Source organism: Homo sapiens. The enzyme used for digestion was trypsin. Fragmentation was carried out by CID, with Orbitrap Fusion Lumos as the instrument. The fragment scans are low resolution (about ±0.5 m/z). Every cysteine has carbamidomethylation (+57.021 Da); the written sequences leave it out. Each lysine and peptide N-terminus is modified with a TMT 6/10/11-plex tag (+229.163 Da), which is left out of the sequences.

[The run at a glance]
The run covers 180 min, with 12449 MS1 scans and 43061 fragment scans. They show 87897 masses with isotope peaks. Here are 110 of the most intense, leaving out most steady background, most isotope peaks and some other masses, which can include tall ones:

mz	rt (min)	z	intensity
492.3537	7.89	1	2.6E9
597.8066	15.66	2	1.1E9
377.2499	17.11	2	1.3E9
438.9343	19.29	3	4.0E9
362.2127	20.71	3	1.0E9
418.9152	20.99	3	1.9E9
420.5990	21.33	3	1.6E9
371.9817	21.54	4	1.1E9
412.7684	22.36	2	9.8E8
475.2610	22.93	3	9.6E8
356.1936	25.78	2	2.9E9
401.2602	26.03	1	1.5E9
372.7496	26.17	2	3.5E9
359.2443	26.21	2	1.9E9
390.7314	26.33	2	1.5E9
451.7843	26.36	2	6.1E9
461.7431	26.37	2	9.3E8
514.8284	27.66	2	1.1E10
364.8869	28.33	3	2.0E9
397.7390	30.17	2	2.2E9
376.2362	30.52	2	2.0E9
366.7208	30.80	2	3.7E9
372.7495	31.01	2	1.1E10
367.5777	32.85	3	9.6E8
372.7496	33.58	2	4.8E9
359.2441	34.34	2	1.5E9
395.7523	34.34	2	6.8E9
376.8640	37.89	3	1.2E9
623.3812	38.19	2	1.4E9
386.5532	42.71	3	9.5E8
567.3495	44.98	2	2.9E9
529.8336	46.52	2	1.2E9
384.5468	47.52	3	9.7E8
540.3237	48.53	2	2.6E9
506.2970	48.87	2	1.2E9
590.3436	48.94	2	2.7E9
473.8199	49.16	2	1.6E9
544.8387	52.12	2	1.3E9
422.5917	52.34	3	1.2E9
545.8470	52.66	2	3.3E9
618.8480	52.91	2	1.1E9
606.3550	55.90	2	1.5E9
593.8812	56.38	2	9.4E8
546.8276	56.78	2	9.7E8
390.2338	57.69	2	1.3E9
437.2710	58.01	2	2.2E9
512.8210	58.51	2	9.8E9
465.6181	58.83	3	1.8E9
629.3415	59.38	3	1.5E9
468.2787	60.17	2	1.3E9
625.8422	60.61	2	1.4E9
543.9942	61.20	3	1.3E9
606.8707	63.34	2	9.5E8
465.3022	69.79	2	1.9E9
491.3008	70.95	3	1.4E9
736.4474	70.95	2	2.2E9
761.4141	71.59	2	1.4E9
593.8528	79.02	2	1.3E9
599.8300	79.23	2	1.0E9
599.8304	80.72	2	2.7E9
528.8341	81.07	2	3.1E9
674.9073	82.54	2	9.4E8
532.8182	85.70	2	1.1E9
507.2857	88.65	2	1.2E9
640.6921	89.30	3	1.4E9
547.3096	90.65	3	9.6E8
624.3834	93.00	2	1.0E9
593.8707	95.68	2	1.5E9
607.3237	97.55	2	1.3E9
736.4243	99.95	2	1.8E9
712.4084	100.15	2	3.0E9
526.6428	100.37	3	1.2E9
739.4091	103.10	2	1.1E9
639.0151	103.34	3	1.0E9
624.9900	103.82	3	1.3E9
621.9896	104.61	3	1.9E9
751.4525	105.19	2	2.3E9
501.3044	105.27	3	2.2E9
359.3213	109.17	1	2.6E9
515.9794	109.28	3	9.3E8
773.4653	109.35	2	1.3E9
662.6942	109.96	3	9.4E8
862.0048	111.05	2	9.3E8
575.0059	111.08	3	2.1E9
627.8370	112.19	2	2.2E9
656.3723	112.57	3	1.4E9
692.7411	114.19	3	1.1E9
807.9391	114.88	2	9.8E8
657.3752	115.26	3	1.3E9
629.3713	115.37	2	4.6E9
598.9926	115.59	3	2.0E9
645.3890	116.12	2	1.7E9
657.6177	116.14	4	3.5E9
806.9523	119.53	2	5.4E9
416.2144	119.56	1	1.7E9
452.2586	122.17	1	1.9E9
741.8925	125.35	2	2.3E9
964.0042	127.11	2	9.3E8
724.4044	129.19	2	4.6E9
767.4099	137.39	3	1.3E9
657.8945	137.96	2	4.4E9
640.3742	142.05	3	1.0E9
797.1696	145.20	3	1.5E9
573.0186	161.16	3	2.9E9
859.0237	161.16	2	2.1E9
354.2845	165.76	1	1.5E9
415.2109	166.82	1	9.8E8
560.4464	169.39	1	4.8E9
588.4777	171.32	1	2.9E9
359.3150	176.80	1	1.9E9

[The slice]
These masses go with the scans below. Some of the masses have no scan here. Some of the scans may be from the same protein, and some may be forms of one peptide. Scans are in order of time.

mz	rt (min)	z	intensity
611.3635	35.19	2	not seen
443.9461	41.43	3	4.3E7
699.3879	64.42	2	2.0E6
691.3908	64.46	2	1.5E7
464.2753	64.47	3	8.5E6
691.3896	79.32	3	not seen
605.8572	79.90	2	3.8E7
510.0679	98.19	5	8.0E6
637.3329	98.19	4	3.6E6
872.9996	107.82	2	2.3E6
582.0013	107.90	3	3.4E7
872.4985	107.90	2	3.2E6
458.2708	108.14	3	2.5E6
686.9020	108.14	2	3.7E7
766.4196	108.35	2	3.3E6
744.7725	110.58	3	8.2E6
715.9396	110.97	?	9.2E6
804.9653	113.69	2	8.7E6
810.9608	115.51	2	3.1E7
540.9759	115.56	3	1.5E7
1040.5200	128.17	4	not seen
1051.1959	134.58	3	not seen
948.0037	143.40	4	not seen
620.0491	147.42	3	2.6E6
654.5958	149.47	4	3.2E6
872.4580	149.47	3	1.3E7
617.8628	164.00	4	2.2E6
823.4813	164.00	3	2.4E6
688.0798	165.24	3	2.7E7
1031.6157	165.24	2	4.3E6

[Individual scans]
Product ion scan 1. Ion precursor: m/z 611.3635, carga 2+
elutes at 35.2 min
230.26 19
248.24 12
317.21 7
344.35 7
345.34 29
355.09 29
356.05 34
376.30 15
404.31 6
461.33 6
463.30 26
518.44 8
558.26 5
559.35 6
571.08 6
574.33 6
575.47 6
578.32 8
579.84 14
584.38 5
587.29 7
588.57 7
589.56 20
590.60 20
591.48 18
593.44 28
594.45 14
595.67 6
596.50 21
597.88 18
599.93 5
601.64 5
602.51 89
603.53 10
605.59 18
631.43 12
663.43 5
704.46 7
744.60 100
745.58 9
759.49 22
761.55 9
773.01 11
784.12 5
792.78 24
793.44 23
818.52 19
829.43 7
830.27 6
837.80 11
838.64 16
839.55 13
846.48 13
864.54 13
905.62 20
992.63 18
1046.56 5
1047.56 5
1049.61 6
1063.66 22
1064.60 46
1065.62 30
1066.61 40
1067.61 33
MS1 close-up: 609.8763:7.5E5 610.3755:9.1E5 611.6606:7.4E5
Peak labels: y2 = 463.30 | y4 = 704.46 | y5 = 761.55 | y6 = 818.52 | y7 = 905.62 | b1 = 317.21 | b2 = 404.31 | b3 = 461.33 | b4 = 518.44 | b5 = 631.43 | b6 = 759.49 | b7 = 846.48 | y3-17 = 574.33 | b7-17 = 829.43 | y1 or a2 = 376.30 | prec-18^2 = 602.51
Proposed peptide: SSGGLQSK
Probability: 99%

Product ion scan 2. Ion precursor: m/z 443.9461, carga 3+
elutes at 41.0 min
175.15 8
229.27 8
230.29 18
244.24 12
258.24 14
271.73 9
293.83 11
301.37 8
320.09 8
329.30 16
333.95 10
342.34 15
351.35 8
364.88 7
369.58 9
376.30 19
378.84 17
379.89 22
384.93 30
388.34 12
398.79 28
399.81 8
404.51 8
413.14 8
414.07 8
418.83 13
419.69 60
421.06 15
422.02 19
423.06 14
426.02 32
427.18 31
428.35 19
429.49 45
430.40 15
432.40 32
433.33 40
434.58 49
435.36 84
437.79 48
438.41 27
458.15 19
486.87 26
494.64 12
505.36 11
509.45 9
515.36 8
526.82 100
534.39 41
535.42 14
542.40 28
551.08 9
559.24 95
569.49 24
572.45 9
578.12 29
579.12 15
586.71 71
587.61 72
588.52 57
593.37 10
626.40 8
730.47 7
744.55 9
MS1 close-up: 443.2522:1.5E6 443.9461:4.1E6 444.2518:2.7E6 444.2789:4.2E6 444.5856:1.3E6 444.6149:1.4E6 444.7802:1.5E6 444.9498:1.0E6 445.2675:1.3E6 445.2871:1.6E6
Peak labels: y1 = 376.30 | y2 = 433.33 | y3 = 534.39 | y5 = 744.55 | b2 = 515.36 | b2^2 = 258.24 | b3^2 = 293.83 | b4^2 = 342.34 | b5^2 = 398.79 | y3 isotope = 535.42
Proposed peptide: REAPLTGK
Probability: 95%

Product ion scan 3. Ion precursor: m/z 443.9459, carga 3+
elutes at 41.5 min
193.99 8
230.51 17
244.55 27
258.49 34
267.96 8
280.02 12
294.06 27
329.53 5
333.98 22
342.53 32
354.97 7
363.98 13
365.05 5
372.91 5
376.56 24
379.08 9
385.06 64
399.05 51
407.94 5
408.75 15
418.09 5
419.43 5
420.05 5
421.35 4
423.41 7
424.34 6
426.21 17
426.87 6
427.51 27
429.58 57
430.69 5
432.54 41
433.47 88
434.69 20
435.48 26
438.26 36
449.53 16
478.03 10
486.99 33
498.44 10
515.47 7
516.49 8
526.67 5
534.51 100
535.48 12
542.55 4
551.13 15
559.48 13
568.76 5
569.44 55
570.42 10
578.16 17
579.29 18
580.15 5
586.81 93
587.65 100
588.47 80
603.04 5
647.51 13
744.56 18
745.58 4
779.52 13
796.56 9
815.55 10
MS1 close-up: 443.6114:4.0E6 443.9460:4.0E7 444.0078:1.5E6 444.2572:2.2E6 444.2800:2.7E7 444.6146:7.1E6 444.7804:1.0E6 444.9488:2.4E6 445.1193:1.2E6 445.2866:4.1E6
The same precursor as scan 2. Recurring here: scan 2's b2^2, b3^2, b4^2, b5^2, y1, y2, y3 and y5.
Peak labels: y1 = 376.56 | y2 = 433.47 | y3 = 534.51 | y3^2 = 267.96 | y4 = 647.51 | y5 = 744.56 | y5^2 = 372.91 | y6 = 815.55 | y6^2 = 408.75 | b1^2 = 193.99 | b2 = 515.47 | b2^2 = 258.49 | b3^2 = 294.06 | b4^2 = 342.53 | b5 = 796.56 | b5^2 = 399.05 | b6^2 = 449.53 | b7^2 = 478.03 | y3-18 = 516.49 | b2-17 = 498.44 | prec-18^3 = 438.26 | y3 isotope = 535.48 | y5 isotope = 745.58
Proposed peptide: REAPLTGK
Probability: 99%

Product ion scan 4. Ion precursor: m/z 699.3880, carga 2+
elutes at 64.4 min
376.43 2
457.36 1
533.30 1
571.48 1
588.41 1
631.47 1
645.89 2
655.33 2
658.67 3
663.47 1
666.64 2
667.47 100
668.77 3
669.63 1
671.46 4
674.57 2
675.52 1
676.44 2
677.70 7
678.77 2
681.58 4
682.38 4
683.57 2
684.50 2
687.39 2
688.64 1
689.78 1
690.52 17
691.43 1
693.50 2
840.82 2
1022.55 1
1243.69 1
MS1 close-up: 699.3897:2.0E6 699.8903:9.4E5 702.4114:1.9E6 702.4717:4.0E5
Peak labels: prec-18^2 = 690.52
Proposed peptide: SSETM(+15.99)QLK
Probability: 55%

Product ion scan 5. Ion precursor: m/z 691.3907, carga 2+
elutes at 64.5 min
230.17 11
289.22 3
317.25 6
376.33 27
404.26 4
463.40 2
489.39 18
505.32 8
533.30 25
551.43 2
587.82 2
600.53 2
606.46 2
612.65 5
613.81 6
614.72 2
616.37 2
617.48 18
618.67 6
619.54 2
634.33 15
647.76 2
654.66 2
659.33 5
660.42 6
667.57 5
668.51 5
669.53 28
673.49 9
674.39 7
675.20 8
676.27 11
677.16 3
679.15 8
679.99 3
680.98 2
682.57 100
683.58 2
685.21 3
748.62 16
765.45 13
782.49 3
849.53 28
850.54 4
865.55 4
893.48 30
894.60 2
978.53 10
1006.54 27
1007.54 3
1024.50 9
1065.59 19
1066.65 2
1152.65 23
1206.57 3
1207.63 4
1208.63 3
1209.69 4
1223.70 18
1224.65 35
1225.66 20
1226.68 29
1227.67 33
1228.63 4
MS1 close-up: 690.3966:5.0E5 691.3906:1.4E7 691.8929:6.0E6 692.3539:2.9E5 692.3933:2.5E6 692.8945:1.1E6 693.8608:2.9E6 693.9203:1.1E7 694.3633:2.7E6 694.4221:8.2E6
Peak labels: y1 = 376.33 | y2 = 489.39 | y3 = 617.48 | y4 = 748.62 | y5 = 849.53 | y6 = 978.53 | y7 = 1065.59 | b1 = 317.25 | b2 = 404.26 | b3 = 533.30 | b4 = 634.33 | b5 = 765.45 | b6 = 893.48 | b7 = 1006.54 | b4-18 = 616.37 | a1 = 289.22 | a3 = 505.32 | a6 = 865.55 | prec-18^2 = 682.57 | y3 isotope = 618.67 | y5 isotope = 850.54 | b6 isotope = 894.60 | b7 isotope = 1007.54 | y7 isotope = 1066.65
Proposed peptide: SSETMQLK
Probability: 99%

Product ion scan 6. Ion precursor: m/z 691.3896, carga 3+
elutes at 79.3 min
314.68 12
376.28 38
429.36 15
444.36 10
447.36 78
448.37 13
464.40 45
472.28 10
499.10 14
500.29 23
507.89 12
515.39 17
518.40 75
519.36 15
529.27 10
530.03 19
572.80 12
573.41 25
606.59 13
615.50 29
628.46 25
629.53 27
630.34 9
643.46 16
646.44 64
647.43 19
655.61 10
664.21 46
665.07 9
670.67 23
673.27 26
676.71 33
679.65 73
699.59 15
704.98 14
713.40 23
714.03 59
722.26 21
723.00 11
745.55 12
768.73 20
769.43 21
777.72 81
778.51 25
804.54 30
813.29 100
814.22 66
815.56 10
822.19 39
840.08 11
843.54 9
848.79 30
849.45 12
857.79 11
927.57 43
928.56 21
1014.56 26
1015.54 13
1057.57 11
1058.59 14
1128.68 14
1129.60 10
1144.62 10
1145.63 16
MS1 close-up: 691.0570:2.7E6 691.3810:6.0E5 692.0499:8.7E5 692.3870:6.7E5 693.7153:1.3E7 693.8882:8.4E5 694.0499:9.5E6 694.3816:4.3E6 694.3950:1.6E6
Peak labels: y4 = 515.39 | y8 = 815.56 | b3 = 628.46 | b3^2 = 314.68 | b9^2 or y6 = 629.53 | y13^2 or b10^2 = 673.27
Proposed peptide: RLEVPYVNGSVGGPSRR
Probability: 55%
Alternatives: LTQIQESQVTSHNK at M+1 (5%)
The evidence is split between these peptides.

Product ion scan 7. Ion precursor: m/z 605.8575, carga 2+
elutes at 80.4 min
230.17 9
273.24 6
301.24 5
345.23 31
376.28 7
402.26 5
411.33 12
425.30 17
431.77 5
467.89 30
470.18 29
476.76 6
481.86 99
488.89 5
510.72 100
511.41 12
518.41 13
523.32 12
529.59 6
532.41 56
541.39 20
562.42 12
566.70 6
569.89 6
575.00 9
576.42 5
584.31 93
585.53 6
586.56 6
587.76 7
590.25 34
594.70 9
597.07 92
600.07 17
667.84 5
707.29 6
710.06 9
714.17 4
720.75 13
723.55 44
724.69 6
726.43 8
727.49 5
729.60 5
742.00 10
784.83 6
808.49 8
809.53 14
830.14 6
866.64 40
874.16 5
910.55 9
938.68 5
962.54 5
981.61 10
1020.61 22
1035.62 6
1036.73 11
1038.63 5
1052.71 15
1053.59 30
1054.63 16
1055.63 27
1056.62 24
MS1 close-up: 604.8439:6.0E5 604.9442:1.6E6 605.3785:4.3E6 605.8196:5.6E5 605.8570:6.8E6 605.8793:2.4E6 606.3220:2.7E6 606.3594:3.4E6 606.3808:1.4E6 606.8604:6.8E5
Peak labels: y3 = 345.23 | y7 = 809.53 | y8 = 910.55 | b1 = 301.24 | b2 = 402.26 | b5 = 729.60 | b6 = 866.64 | b8 = 1036.73 | a1 = 273.24 | prec-18^2 = 597.07
Proposed peptide: ATLVDHGIR
Probability: 95%

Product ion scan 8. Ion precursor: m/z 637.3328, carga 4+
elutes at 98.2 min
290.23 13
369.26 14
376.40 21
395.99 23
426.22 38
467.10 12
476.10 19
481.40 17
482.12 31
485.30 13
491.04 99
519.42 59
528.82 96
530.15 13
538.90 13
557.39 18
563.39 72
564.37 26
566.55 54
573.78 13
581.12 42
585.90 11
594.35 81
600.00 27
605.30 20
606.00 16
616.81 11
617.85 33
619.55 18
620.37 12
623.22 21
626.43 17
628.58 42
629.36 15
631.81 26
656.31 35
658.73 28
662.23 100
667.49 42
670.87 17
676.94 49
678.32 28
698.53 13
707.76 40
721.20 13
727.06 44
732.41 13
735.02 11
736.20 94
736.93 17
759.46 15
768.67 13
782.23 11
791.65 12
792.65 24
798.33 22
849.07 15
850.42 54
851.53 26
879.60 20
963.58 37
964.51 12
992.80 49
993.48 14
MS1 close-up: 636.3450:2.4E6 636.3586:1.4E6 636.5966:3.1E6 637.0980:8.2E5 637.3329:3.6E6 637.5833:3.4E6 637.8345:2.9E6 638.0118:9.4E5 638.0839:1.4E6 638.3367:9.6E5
Peak labels: y3 = 369.26 | y4 = 426.22 | y5 = 563.39 | y6 = 678.32 | y8 = 850.42 | y9 = 963.58 | y10^2 = 538.90 | y18^3 = 676.94 | b2 = 519.42 | b4^2 = 395.99 | b8^2 = 616.81 | b9^2 = 667.49 | b10^2 = 736.20 | b10^3 = 491.04 | b11^2 = 792.65 | b11^3 = 528.82 | b12^2 = 849.07 | b12^3 = 566.55 | b15^2 = 992.80 | b15^3 = 662.23 | b16^3 = 707.76 | y7-17 = 732.41 | b17^3 or b10-18^2 = 727.06 | y5 isotope = 564.37 | y8 isotope = 851.53 | y9 isotope = 964.51
Proposed peptide: CEDRPVVFTHLLTADHGPPR
Probability: 99%

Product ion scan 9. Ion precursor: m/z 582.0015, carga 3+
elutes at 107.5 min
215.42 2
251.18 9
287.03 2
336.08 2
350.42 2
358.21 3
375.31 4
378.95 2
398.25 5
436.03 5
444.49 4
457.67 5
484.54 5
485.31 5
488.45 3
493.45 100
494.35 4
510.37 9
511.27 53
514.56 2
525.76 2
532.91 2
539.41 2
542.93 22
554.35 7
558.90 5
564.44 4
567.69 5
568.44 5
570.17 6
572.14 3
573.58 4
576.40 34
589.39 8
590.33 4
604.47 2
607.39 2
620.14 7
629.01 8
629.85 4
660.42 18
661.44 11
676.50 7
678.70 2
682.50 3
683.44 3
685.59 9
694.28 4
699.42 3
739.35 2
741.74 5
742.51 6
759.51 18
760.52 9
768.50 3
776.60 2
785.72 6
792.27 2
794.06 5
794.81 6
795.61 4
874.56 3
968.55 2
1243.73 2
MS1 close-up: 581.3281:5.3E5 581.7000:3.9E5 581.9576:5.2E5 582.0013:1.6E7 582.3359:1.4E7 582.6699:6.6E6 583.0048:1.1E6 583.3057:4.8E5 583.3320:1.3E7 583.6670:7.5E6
Peak labels: y3 = 375.31 | y4 = 488.45 | y5 = 589.39 | y6 = 660.42 | y7 = 759.51 | y8 = 874.56 | y12 = 1243.73 | b2^2 = 251.18 | b4 = 699.42 | b7^2 = 493.45 | b8^2 = 542.93 | b10^2 = 629.01 | b11^2 = 685.59 | b4-17 = 682.50 | prec-18^3 = 576.40 | y5 isotope = 590.33 | y7 isotope = 760.52
Proposed peptide: RDVVGNDVATILSR
Probability: 99%

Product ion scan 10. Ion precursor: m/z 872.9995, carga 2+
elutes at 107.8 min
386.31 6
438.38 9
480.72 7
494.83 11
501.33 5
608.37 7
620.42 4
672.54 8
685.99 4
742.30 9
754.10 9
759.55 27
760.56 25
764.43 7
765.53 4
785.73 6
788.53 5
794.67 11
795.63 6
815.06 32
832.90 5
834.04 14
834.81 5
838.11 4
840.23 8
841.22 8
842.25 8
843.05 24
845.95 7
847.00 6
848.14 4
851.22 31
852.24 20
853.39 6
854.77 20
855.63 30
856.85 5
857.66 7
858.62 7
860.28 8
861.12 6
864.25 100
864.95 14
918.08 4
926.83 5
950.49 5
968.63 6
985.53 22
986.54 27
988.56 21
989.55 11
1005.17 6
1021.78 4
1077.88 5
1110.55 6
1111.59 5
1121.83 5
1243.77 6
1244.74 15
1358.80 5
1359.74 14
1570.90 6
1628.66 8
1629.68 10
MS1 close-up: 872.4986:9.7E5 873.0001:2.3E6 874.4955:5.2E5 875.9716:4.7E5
Peak labels: y7 = 759.55 | y9 = 988.56 | y9^2 = 494.83 | y12 = 1243.77 | y13 = 1358.80 | b1 = 386.31 | b2 = 501.33 | b7 = 985.53 | b7-17 = 968.63 | b12^2 or y7-17 = 742.30 | y9 isotope = 989.55
Proposed peptide: RDVVGNDVATILSR at M+1
Probability: 60%

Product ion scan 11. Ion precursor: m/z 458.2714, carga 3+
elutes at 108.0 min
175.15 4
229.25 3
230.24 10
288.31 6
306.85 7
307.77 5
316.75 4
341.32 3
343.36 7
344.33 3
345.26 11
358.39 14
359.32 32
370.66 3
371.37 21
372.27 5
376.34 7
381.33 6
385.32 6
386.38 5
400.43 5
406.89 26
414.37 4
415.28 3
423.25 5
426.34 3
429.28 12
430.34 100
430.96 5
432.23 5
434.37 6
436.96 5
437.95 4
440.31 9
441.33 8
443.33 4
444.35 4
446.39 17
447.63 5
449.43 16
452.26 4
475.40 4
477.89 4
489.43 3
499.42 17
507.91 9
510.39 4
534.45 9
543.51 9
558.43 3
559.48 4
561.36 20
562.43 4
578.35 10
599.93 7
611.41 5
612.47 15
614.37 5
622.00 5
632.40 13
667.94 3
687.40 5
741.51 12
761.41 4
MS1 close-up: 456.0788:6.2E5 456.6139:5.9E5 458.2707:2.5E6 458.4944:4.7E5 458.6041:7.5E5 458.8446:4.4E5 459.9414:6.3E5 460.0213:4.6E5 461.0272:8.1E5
Peak labels: y1 = 175.15 | y2 = 288.31 | y3 = 359.32 | y4 = 446.39 | y5 = 561.36 | y6 = 632.40 | y6^2 = 316.75 | y7 = 761.41 | y7^2 = 381.33 | b1 = 343.36 | b2 = 400.43 | b3 = 499.42 | b4 = 612.47 | b5 = 741.51 | b5^2 = 371.37 | b6^2 = 406.89 | b8^2 = 507.91 | b9^2 = 543.51 | y3-18 = 341.32 | b9-18^2 = 534.45 | y5 isotope = 562.43
Proposed peptide: LGVLEADSAIR
Probability: 99%

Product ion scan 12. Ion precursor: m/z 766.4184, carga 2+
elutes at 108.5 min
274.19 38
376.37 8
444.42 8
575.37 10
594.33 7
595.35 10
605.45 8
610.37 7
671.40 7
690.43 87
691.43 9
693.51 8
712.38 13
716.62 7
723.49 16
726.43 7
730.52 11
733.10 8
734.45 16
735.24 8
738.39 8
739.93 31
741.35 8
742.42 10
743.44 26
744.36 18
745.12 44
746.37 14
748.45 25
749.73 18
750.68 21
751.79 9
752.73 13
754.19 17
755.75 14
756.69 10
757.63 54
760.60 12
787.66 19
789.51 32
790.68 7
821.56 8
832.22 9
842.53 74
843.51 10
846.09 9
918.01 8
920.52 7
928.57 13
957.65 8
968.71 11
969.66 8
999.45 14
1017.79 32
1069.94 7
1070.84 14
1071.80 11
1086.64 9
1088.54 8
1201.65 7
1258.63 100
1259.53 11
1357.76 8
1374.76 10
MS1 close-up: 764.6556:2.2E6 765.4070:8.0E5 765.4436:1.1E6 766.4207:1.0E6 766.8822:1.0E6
Peak labels: y2 = 274.19 | y7 = 743.44 | y8 = 842.53 | y9 = 957.65 | y10 = 1088.54 | y11 = 1201.65 | b2 = 444.42 | b3 = 575.37 | b4 = 690.43 | b5 = 789.51 | b8 = 1086.64 | b10 = 1258.63 | b11 = 1357.76 | y7-17 = 726.43 | prec-18^2 = 757.63 | b4 isotope = 691.43 | b5 isotope = 790.68 | y8 isotope = 843.51 | b10 isotope = 1259.53
Proposed peptide: TLMDVPTVGDVR
Probability: 99%

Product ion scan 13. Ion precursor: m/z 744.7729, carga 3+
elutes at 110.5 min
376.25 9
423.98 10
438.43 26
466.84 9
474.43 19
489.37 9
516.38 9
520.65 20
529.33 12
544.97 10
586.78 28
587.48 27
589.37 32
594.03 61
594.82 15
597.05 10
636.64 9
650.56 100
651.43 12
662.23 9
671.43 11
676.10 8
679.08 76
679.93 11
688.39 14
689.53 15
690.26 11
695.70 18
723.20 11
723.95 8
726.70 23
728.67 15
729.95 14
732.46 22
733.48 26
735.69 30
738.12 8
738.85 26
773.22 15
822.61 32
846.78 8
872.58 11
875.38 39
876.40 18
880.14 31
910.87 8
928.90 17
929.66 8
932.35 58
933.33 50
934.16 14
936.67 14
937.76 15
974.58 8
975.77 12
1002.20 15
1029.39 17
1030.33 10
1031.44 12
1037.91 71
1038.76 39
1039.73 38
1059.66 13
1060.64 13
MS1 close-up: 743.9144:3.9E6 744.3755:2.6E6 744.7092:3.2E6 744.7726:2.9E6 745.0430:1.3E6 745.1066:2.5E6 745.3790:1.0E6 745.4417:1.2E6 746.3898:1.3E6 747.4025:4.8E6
Peak labels: y1 = 376.25 | y2 = 733.48 | y3 = 846.78 | y4 = 975.77 | y11^2 = 773.22 | y12^2 = 822.61 | y13^2 = 880.14 | y14^2 = 937.76 | b2 = 474.43 | b3 = 589.37 | b4 = 688.39 | b8 = 974.58 | b9 = 1031.44 | b9^2 = 516.38
Proposed peptide: EDDVGTGAGLLEIKK
Probability: 99%

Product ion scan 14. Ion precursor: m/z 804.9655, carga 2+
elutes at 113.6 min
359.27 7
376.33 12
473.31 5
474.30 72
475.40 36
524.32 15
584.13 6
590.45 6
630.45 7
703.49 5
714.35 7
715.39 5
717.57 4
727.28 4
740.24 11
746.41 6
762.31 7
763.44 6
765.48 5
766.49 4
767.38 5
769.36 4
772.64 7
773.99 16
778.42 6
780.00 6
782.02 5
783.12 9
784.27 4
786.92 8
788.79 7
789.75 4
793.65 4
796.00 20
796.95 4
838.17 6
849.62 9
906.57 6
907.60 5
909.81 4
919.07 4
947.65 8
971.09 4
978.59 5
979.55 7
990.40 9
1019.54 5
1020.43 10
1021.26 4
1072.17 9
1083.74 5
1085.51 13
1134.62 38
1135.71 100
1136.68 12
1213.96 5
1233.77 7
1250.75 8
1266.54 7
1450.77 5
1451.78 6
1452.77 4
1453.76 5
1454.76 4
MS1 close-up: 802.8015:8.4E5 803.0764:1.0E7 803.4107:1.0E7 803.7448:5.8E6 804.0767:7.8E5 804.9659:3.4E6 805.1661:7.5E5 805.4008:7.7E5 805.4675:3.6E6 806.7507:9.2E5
Peak labels: none
Proposed peptide: unknown

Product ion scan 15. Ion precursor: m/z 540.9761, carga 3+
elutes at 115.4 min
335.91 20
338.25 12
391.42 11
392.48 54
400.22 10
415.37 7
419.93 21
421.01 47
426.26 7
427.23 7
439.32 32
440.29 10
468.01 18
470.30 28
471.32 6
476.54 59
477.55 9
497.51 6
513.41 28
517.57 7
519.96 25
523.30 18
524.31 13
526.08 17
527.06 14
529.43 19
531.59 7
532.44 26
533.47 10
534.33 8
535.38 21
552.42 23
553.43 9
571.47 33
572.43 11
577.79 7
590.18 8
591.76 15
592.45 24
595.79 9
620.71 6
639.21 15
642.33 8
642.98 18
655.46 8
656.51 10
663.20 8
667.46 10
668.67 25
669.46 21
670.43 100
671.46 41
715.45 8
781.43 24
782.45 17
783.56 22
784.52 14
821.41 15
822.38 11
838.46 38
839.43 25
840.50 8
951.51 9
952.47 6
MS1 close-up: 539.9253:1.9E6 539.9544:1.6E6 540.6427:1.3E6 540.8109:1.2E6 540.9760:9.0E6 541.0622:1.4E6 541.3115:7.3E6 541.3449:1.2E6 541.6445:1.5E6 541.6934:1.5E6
Peak labels: y2 = 338.25 | y3 = 439.32 | y4 = 552.42 | y5 = 667.46 | y6 = 781.43 | y6^2 = 391.42 | y7 = 838.46 | y7^2 = 419.93 | y8 = 951.51 | y8^2 = 476.54 | y9^2 = 526.08 | y11^2 = 639.21 | b3 = 571.47 | b4 = 670.43 | b5 = 783.56 | b5^2 = 392.48 | b6^2 = 421.01 | b10^2 = 642.33 | b3 isotope = 572.43 | b4 isotope = 671.46 | b5 isotope = 784.52 | y7 isotope = 839.43 | y8 isotope = 952.47
Proposed peptide: DIIVIGNDITYR
Probability: 99%

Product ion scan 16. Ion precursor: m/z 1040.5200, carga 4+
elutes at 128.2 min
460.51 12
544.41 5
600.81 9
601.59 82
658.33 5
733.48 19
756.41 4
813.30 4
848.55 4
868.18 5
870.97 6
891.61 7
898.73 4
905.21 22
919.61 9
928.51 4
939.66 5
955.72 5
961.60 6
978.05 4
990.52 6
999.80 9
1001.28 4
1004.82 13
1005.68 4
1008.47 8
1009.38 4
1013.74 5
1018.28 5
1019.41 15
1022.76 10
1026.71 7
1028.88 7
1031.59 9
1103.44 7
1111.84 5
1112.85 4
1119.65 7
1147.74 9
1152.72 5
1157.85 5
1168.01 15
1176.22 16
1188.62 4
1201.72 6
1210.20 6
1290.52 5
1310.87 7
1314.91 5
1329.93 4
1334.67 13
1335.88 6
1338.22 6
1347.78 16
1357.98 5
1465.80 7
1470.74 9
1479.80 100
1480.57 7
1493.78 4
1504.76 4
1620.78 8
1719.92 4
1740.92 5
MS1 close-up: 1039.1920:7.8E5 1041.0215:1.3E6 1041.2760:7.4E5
Peak labels: y2 = 733.48 | y3 = 919.61 | y3^2 = 460.51 | y8 = 1465.80 | y10 = 1740.92 | y11^2 = 928.51 | y12^2 = 978.05 | y16^2 = 1176.22 | y19^2 = 1357.98 | y21^2 = 1479.80 | b4 = 658.33 | b7 = 1201.72 | b7^2 = 601.59 | b12^2 = 905.21 | b17^2 = 1152.72 | b18^2 = 1210.20 | b20^2 = 1347.78 | b25^2 = 1620.78 | y21-18^2 = 1470.74 | y22-18^3 = 1019.41 | y5 or y15^2 = 1147.74 | y24^3 or y16-17^2 = 1168.01
Proposed peptide: SEPDKADPFSFEGPEIVDCDGCTIDWKK
Probability: 90%

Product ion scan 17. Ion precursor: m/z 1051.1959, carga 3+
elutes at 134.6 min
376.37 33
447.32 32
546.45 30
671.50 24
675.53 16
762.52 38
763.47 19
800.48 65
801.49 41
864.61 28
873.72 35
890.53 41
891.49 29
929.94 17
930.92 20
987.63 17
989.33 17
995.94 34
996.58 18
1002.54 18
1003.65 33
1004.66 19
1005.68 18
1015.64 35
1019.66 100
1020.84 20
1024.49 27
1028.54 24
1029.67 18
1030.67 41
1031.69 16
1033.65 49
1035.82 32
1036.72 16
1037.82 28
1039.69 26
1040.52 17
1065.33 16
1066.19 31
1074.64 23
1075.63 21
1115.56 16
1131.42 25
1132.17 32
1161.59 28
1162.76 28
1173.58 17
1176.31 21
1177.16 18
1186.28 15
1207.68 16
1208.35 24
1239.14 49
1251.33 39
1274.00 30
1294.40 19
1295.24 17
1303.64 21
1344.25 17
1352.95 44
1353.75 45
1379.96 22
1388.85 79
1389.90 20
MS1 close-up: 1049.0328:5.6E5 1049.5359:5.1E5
Peak labels: y1 = 376.37 | y2 = 447.32 | y3 = 546.45 | y4 = 675.53 | y5 = 762.52 | y6 = 890.53 | y7 = 1003.65 | y8 = 1074.64 | y9 = 1161.59 | y20^2 = 1176.31 | b14^2 = 873.72 | b16^2 = 995.94 | b17^2 = 1039.69 | b21^2 = 1239.14 | b22^2 = 1303.64 | b23^2 = 1352.95 | b24^2 = 1388.85 | b17-18^2 = 1030.67 | b18-18^2 = 1066.19 | b23-18^2 = 1344.25 | y5 isotope = 763.47 | y6 isotope = 891.49
Proposed peptide: LAEEEPMDTDQGNSMLSAIQSEVAK
Probability: 85%

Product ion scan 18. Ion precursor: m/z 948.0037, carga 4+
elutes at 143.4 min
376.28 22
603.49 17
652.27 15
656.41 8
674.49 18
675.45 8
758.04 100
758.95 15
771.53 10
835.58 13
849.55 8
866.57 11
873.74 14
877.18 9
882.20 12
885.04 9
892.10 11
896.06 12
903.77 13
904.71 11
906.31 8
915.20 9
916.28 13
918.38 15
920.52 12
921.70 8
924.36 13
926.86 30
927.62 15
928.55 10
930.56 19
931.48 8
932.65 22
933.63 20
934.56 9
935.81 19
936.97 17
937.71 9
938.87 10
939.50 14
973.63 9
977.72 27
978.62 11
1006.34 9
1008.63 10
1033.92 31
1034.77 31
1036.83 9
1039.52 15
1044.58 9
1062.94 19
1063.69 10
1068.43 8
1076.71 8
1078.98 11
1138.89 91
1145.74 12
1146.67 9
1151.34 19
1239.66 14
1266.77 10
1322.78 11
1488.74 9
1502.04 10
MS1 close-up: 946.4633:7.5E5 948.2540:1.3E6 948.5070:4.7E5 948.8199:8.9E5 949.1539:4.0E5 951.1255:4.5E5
Peak labels: y1 = 376.28 | y3 = 603.49 | y4 = 674.49 | y7 = 973.63 | y8 = 1044.58 | y9 = 1145.74 | b10^2 = 758.04 | b14^2 = 977.72 | b15^2 = 1033.92 | b17^2 = 1151.34 | b20^2 = 1322.78 | b24^2 = 1502.04 | y12 or y26^2 = 1488.74 | y4 isotope = 675.45 | y9 isotope = 1146.67
Proposed peptide: KEPVGDDESVPENVLSFDDLTADALANLK
Probability: 90%

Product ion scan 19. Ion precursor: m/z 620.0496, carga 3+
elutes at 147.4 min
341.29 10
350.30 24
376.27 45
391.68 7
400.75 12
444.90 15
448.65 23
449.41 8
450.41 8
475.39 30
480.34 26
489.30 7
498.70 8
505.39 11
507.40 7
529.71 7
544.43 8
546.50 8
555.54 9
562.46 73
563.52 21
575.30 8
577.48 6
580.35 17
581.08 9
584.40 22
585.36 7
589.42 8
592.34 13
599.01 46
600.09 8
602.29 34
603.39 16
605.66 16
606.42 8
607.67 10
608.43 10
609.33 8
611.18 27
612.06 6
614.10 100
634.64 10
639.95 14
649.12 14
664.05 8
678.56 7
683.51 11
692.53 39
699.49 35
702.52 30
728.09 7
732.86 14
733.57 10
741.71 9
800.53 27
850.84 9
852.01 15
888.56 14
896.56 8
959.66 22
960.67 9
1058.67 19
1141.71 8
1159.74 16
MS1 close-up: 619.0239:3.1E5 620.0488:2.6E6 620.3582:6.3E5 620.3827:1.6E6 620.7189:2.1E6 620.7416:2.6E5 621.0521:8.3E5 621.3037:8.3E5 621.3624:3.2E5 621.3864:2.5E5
Peak labels: y1 = 376.27 | y2 = 475.39 | y3 = 562.46 | y4 = 699.49 | y4^2 = 350.30 | y5 = 800.53 | y5^2 = 400.75 | y6^2 = 450.41 | b3 = 589.42 | b4 = 702.52 | b5 = 888.56 | b6 = 959.66 | b6^2 = 480.34 | b7 = 1058.67 | b8 = 1159.74 | b8^2 = 580.35 | b9^2 = 649.12 | y3-18 = 544.43 | b8-18 = 1141.71 | b9-18^2 = 639.95 | prec-18^3 = 614.10 | y3 isotope = 563.52 | b6 isotope = 960.67
Proposed peptide: VFLIWAVTHSVK
Probability: 99%

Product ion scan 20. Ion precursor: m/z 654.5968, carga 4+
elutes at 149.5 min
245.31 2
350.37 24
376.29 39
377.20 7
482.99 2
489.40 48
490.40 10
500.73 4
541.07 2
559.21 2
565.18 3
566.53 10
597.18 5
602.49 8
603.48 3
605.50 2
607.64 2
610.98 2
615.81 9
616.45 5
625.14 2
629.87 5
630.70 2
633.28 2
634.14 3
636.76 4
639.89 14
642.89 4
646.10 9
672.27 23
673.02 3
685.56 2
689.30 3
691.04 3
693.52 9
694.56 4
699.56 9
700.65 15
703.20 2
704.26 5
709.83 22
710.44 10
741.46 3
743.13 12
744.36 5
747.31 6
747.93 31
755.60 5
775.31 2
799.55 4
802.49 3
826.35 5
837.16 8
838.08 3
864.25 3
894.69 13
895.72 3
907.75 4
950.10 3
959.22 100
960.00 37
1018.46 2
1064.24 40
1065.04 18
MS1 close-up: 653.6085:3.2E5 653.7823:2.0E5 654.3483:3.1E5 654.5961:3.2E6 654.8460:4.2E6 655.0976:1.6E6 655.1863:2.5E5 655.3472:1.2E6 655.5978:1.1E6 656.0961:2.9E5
Peak labels: y1 = 376.29 | y2 = 489.40 | y3 = 602.49 | y4 = 699.56 | y4^2 = 350.37 | y9^2 = 693.52 | y10^2 = 743.13 | y11^2 = 799.55 | y13^2 = 907.75 | b4 = 689.30 | b5 = 802.49 | b7 = 1018.46 | b8^2 = 566.53 | b9^2 = 615.81 | b13^2 = 894.69 | b14^2 = 959.22 | b16^2 = 1064.24 | b4-17 = 672.27 | y1 isotope = 377.20 | y2 isotope = 490.40 | y3 isotope = 603.48
Proposed peptide: NVDMLSELVQEYDEPILK and a sodium ion in place of a proton (+21.982 Da), position not fixed by the fragments
Probability: 90%

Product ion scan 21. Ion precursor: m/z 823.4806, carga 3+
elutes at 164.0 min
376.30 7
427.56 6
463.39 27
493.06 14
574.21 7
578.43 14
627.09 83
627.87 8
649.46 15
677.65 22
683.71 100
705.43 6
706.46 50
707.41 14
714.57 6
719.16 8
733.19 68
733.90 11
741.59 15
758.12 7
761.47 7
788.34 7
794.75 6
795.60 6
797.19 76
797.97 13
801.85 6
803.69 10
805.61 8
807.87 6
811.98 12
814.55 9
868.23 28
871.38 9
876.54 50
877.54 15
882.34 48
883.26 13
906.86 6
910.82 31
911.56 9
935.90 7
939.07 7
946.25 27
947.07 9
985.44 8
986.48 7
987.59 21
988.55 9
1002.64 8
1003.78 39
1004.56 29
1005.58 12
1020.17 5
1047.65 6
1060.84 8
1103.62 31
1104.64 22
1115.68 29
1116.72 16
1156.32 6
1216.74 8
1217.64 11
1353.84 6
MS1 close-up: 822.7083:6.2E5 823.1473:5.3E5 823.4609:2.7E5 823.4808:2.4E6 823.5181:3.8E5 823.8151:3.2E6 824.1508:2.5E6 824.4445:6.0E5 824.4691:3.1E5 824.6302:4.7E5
Peak labels: y1 = 376.30 | y2 = 463.39 | y3 = 578.43 | y4 = 649.46 | y5 = 706.46 | y7 = 876.54 | y9 = 1103.62 | y10 = 1216.74 | y11 = 1353.84 | y11^2 = 677.65 | y12^2 = 733.90 | b7 = 1002.64 | b8 = 1115.68 | b9^2 = 627.09 | b10^2 = 683.71 | b11^2 = 733.19 | b12^2 = 797.19 | b14^2 = 882.34 | b15^2 = 910.82 | b16^2 = 946.25 | b17^2 = 1003.78 | y8-17 = 987.59 | y16-18^2 = 939.07 | y5 isotope = 707.41 | y7 isotope = 877.54 | y8-17 isotope = 988.55 | y9 isotope = 1104.64 | b8 isotope = 1116.72
Proposed peptide: CAILTTLIHLVQGLGADSK
Probability: 99%

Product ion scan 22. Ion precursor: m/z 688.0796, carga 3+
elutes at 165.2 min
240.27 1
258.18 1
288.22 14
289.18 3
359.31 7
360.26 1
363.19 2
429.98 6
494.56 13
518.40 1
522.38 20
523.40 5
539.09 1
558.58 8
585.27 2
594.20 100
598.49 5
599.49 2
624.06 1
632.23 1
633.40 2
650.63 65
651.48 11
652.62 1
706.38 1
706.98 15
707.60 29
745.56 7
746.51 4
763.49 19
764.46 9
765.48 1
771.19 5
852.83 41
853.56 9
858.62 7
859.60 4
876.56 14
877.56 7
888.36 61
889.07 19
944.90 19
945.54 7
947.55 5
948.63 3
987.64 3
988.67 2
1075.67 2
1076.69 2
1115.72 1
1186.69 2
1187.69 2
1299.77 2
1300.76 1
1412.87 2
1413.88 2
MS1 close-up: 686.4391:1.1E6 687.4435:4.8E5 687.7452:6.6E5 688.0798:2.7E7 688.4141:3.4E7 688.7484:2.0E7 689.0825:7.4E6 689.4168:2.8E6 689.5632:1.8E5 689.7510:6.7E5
Peak labels: y2 = 288.22 | y3 = 359.31 | y4 = 522.38 | y6 = 763.49 | y7 = 876.56 | y8 = 947.55 | y9 = 1075.67 | b4 = 598.49 | b5 = 745.56 | b7 = 987.64 | b7^2 = 494.56 | b8 = 1115.72 | b8^2 = 558.58 | b9^2 = 594.20 | b10^2 = 650.63 | b11 = 1412.87 | b11^2 = 706.98 | b12^2 = 771.19 | b13^2 = 852.83 | b14^2 = 888.36 | b15^2 = 944.90 | y5-17 = 633.40 | y3 isotope = 360.26 | y4 isotope = 523.40 | b4 isotope = 599.49 | y6 isotope = 764.46 | y7 isotope = 877.56 | y8 isotope = 948.63 | b7 isotope = 988.67 | y9 isotope = 1076.69
Proposed peptide: GVLVFLEQALIQYALR
Probability: 99%

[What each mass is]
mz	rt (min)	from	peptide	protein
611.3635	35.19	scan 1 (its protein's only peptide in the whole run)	SSGGLQSK	PAPOLG (rests on one peptide)
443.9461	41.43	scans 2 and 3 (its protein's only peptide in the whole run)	REAPLTGK	KRI1 (rests on one peptide)
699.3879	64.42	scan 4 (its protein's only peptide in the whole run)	SSETM(+15.99)QLK (uncertain)	SLC7A6, if the peptide is right (rests on one peptide)
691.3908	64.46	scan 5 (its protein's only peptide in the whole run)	SSETMQLK	SLC7A6 (rests on one peptide)
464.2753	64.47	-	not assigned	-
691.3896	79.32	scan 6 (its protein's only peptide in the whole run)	RLEVPYVNGSVGGPSRR (uncertain)	KCNH4, if the peptide is right (rests on one peptide)
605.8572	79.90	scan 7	ATLVDHGIR	ACACA
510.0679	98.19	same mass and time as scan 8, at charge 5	CEDRPVVFTHLLTADHGPPR	C8orf82
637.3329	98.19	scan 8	CEDRPVVFTHLLTADHGPPR	C8orf82
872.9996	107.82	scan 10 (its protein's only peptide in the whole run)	RDVVGNDVATILSR at M+1 (uncertain)	WASF2, if the peptide is right (rests on one peptide)
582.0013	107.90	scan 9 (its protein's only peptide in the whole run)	RDVVGNDVATILSR	WASF2 (rests on one peptide)
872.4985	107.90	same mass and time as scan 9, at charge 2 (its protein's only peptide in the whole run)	RDVVGNDVATILSR	WASF2 (rests on one peptide)
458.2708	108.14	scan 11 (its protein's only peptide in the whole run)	LGVLEADSAIR	C11orf68 (rests on one peptide)
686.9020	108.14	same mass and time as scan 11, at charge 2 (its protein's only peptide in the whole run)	LGVLEADSAIR	C11orf68 (rests on one peptide)
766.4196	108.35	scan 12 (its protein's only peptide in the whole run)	TLMDVPTVGDVR	NEK1 (rests on one peptide)
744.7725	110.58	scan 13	EDDVGTGAGLLEIKK	CCT3
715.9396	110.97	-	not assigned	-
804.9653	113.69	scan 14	not assigned	-
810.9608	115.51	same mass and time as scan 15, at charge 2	DIIVIGNDITYR	ACACA
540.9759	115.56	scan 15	DIIVIGNDITYR	ACACA
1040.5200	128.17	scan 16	SEPDKADPFSFEGPEIVDCDGCTIDWKK	NAP1L4 (or a close relative)
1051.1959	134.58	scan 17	LAEEEPMDTDQGNSMLSAIQSEVAK	UCHL5
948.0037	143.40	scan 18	KEPVGDDESVPENVLSFDDLTADALANLK	SARS1
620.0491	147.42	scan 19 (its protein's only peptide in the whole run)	VFLIWAVTHSVK	HACD2 (rests on one peptide)
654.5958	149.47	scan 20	NVDMLSELVQEYDEPILK, carrying a sodium ion in place of a proton (+21.982 Da) at an undetermined site	NAP1L4 (or a close relative)
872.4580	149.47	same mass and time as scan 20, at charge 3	NVDMLSELVQEYDEPILK with a sodium ion in place of a proton (+21.982 Da) (unlocalised)	NAP1L4 (or a close relative)
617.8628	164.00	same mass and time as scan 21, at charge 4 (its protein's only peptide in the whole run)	CAILTTLIHLVQGLGADSK	IPO11 (rests on one peptide)
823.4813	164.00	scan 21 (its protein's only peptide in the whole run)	CAILTTLIHLVQGLGADSK	IPO11 (rests on one peptide)
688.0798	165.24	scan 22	GVLVFLEQALIQYALR	SARS1
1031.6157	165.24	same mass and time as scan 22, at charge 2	GVLVFLEQALIQYALR	SARS1

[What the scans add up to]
- Scans 7 and 15: 2 peptides of Acetyl-CoA carboxylase 1 (ACACA, Q13085). These scans cover residues 1317-1325 and 1676-1687 of its 2346 residues.
- Scans 16 and 20: 2 peptides of Isoform 2 of Nucleosome assembly protein 1-like 4 (NAP1L4, Q99733-2). These scans cover residues 169-186 and 229-256 of its 386 residues. Each could also come from a close relative.
- Scans 18 and 22: 2 peptides of Serine--tRNA ligase, cytoplasmic (SARS1, P49591). These scans cover residues 71-99 and 198-213 of its 514 residues.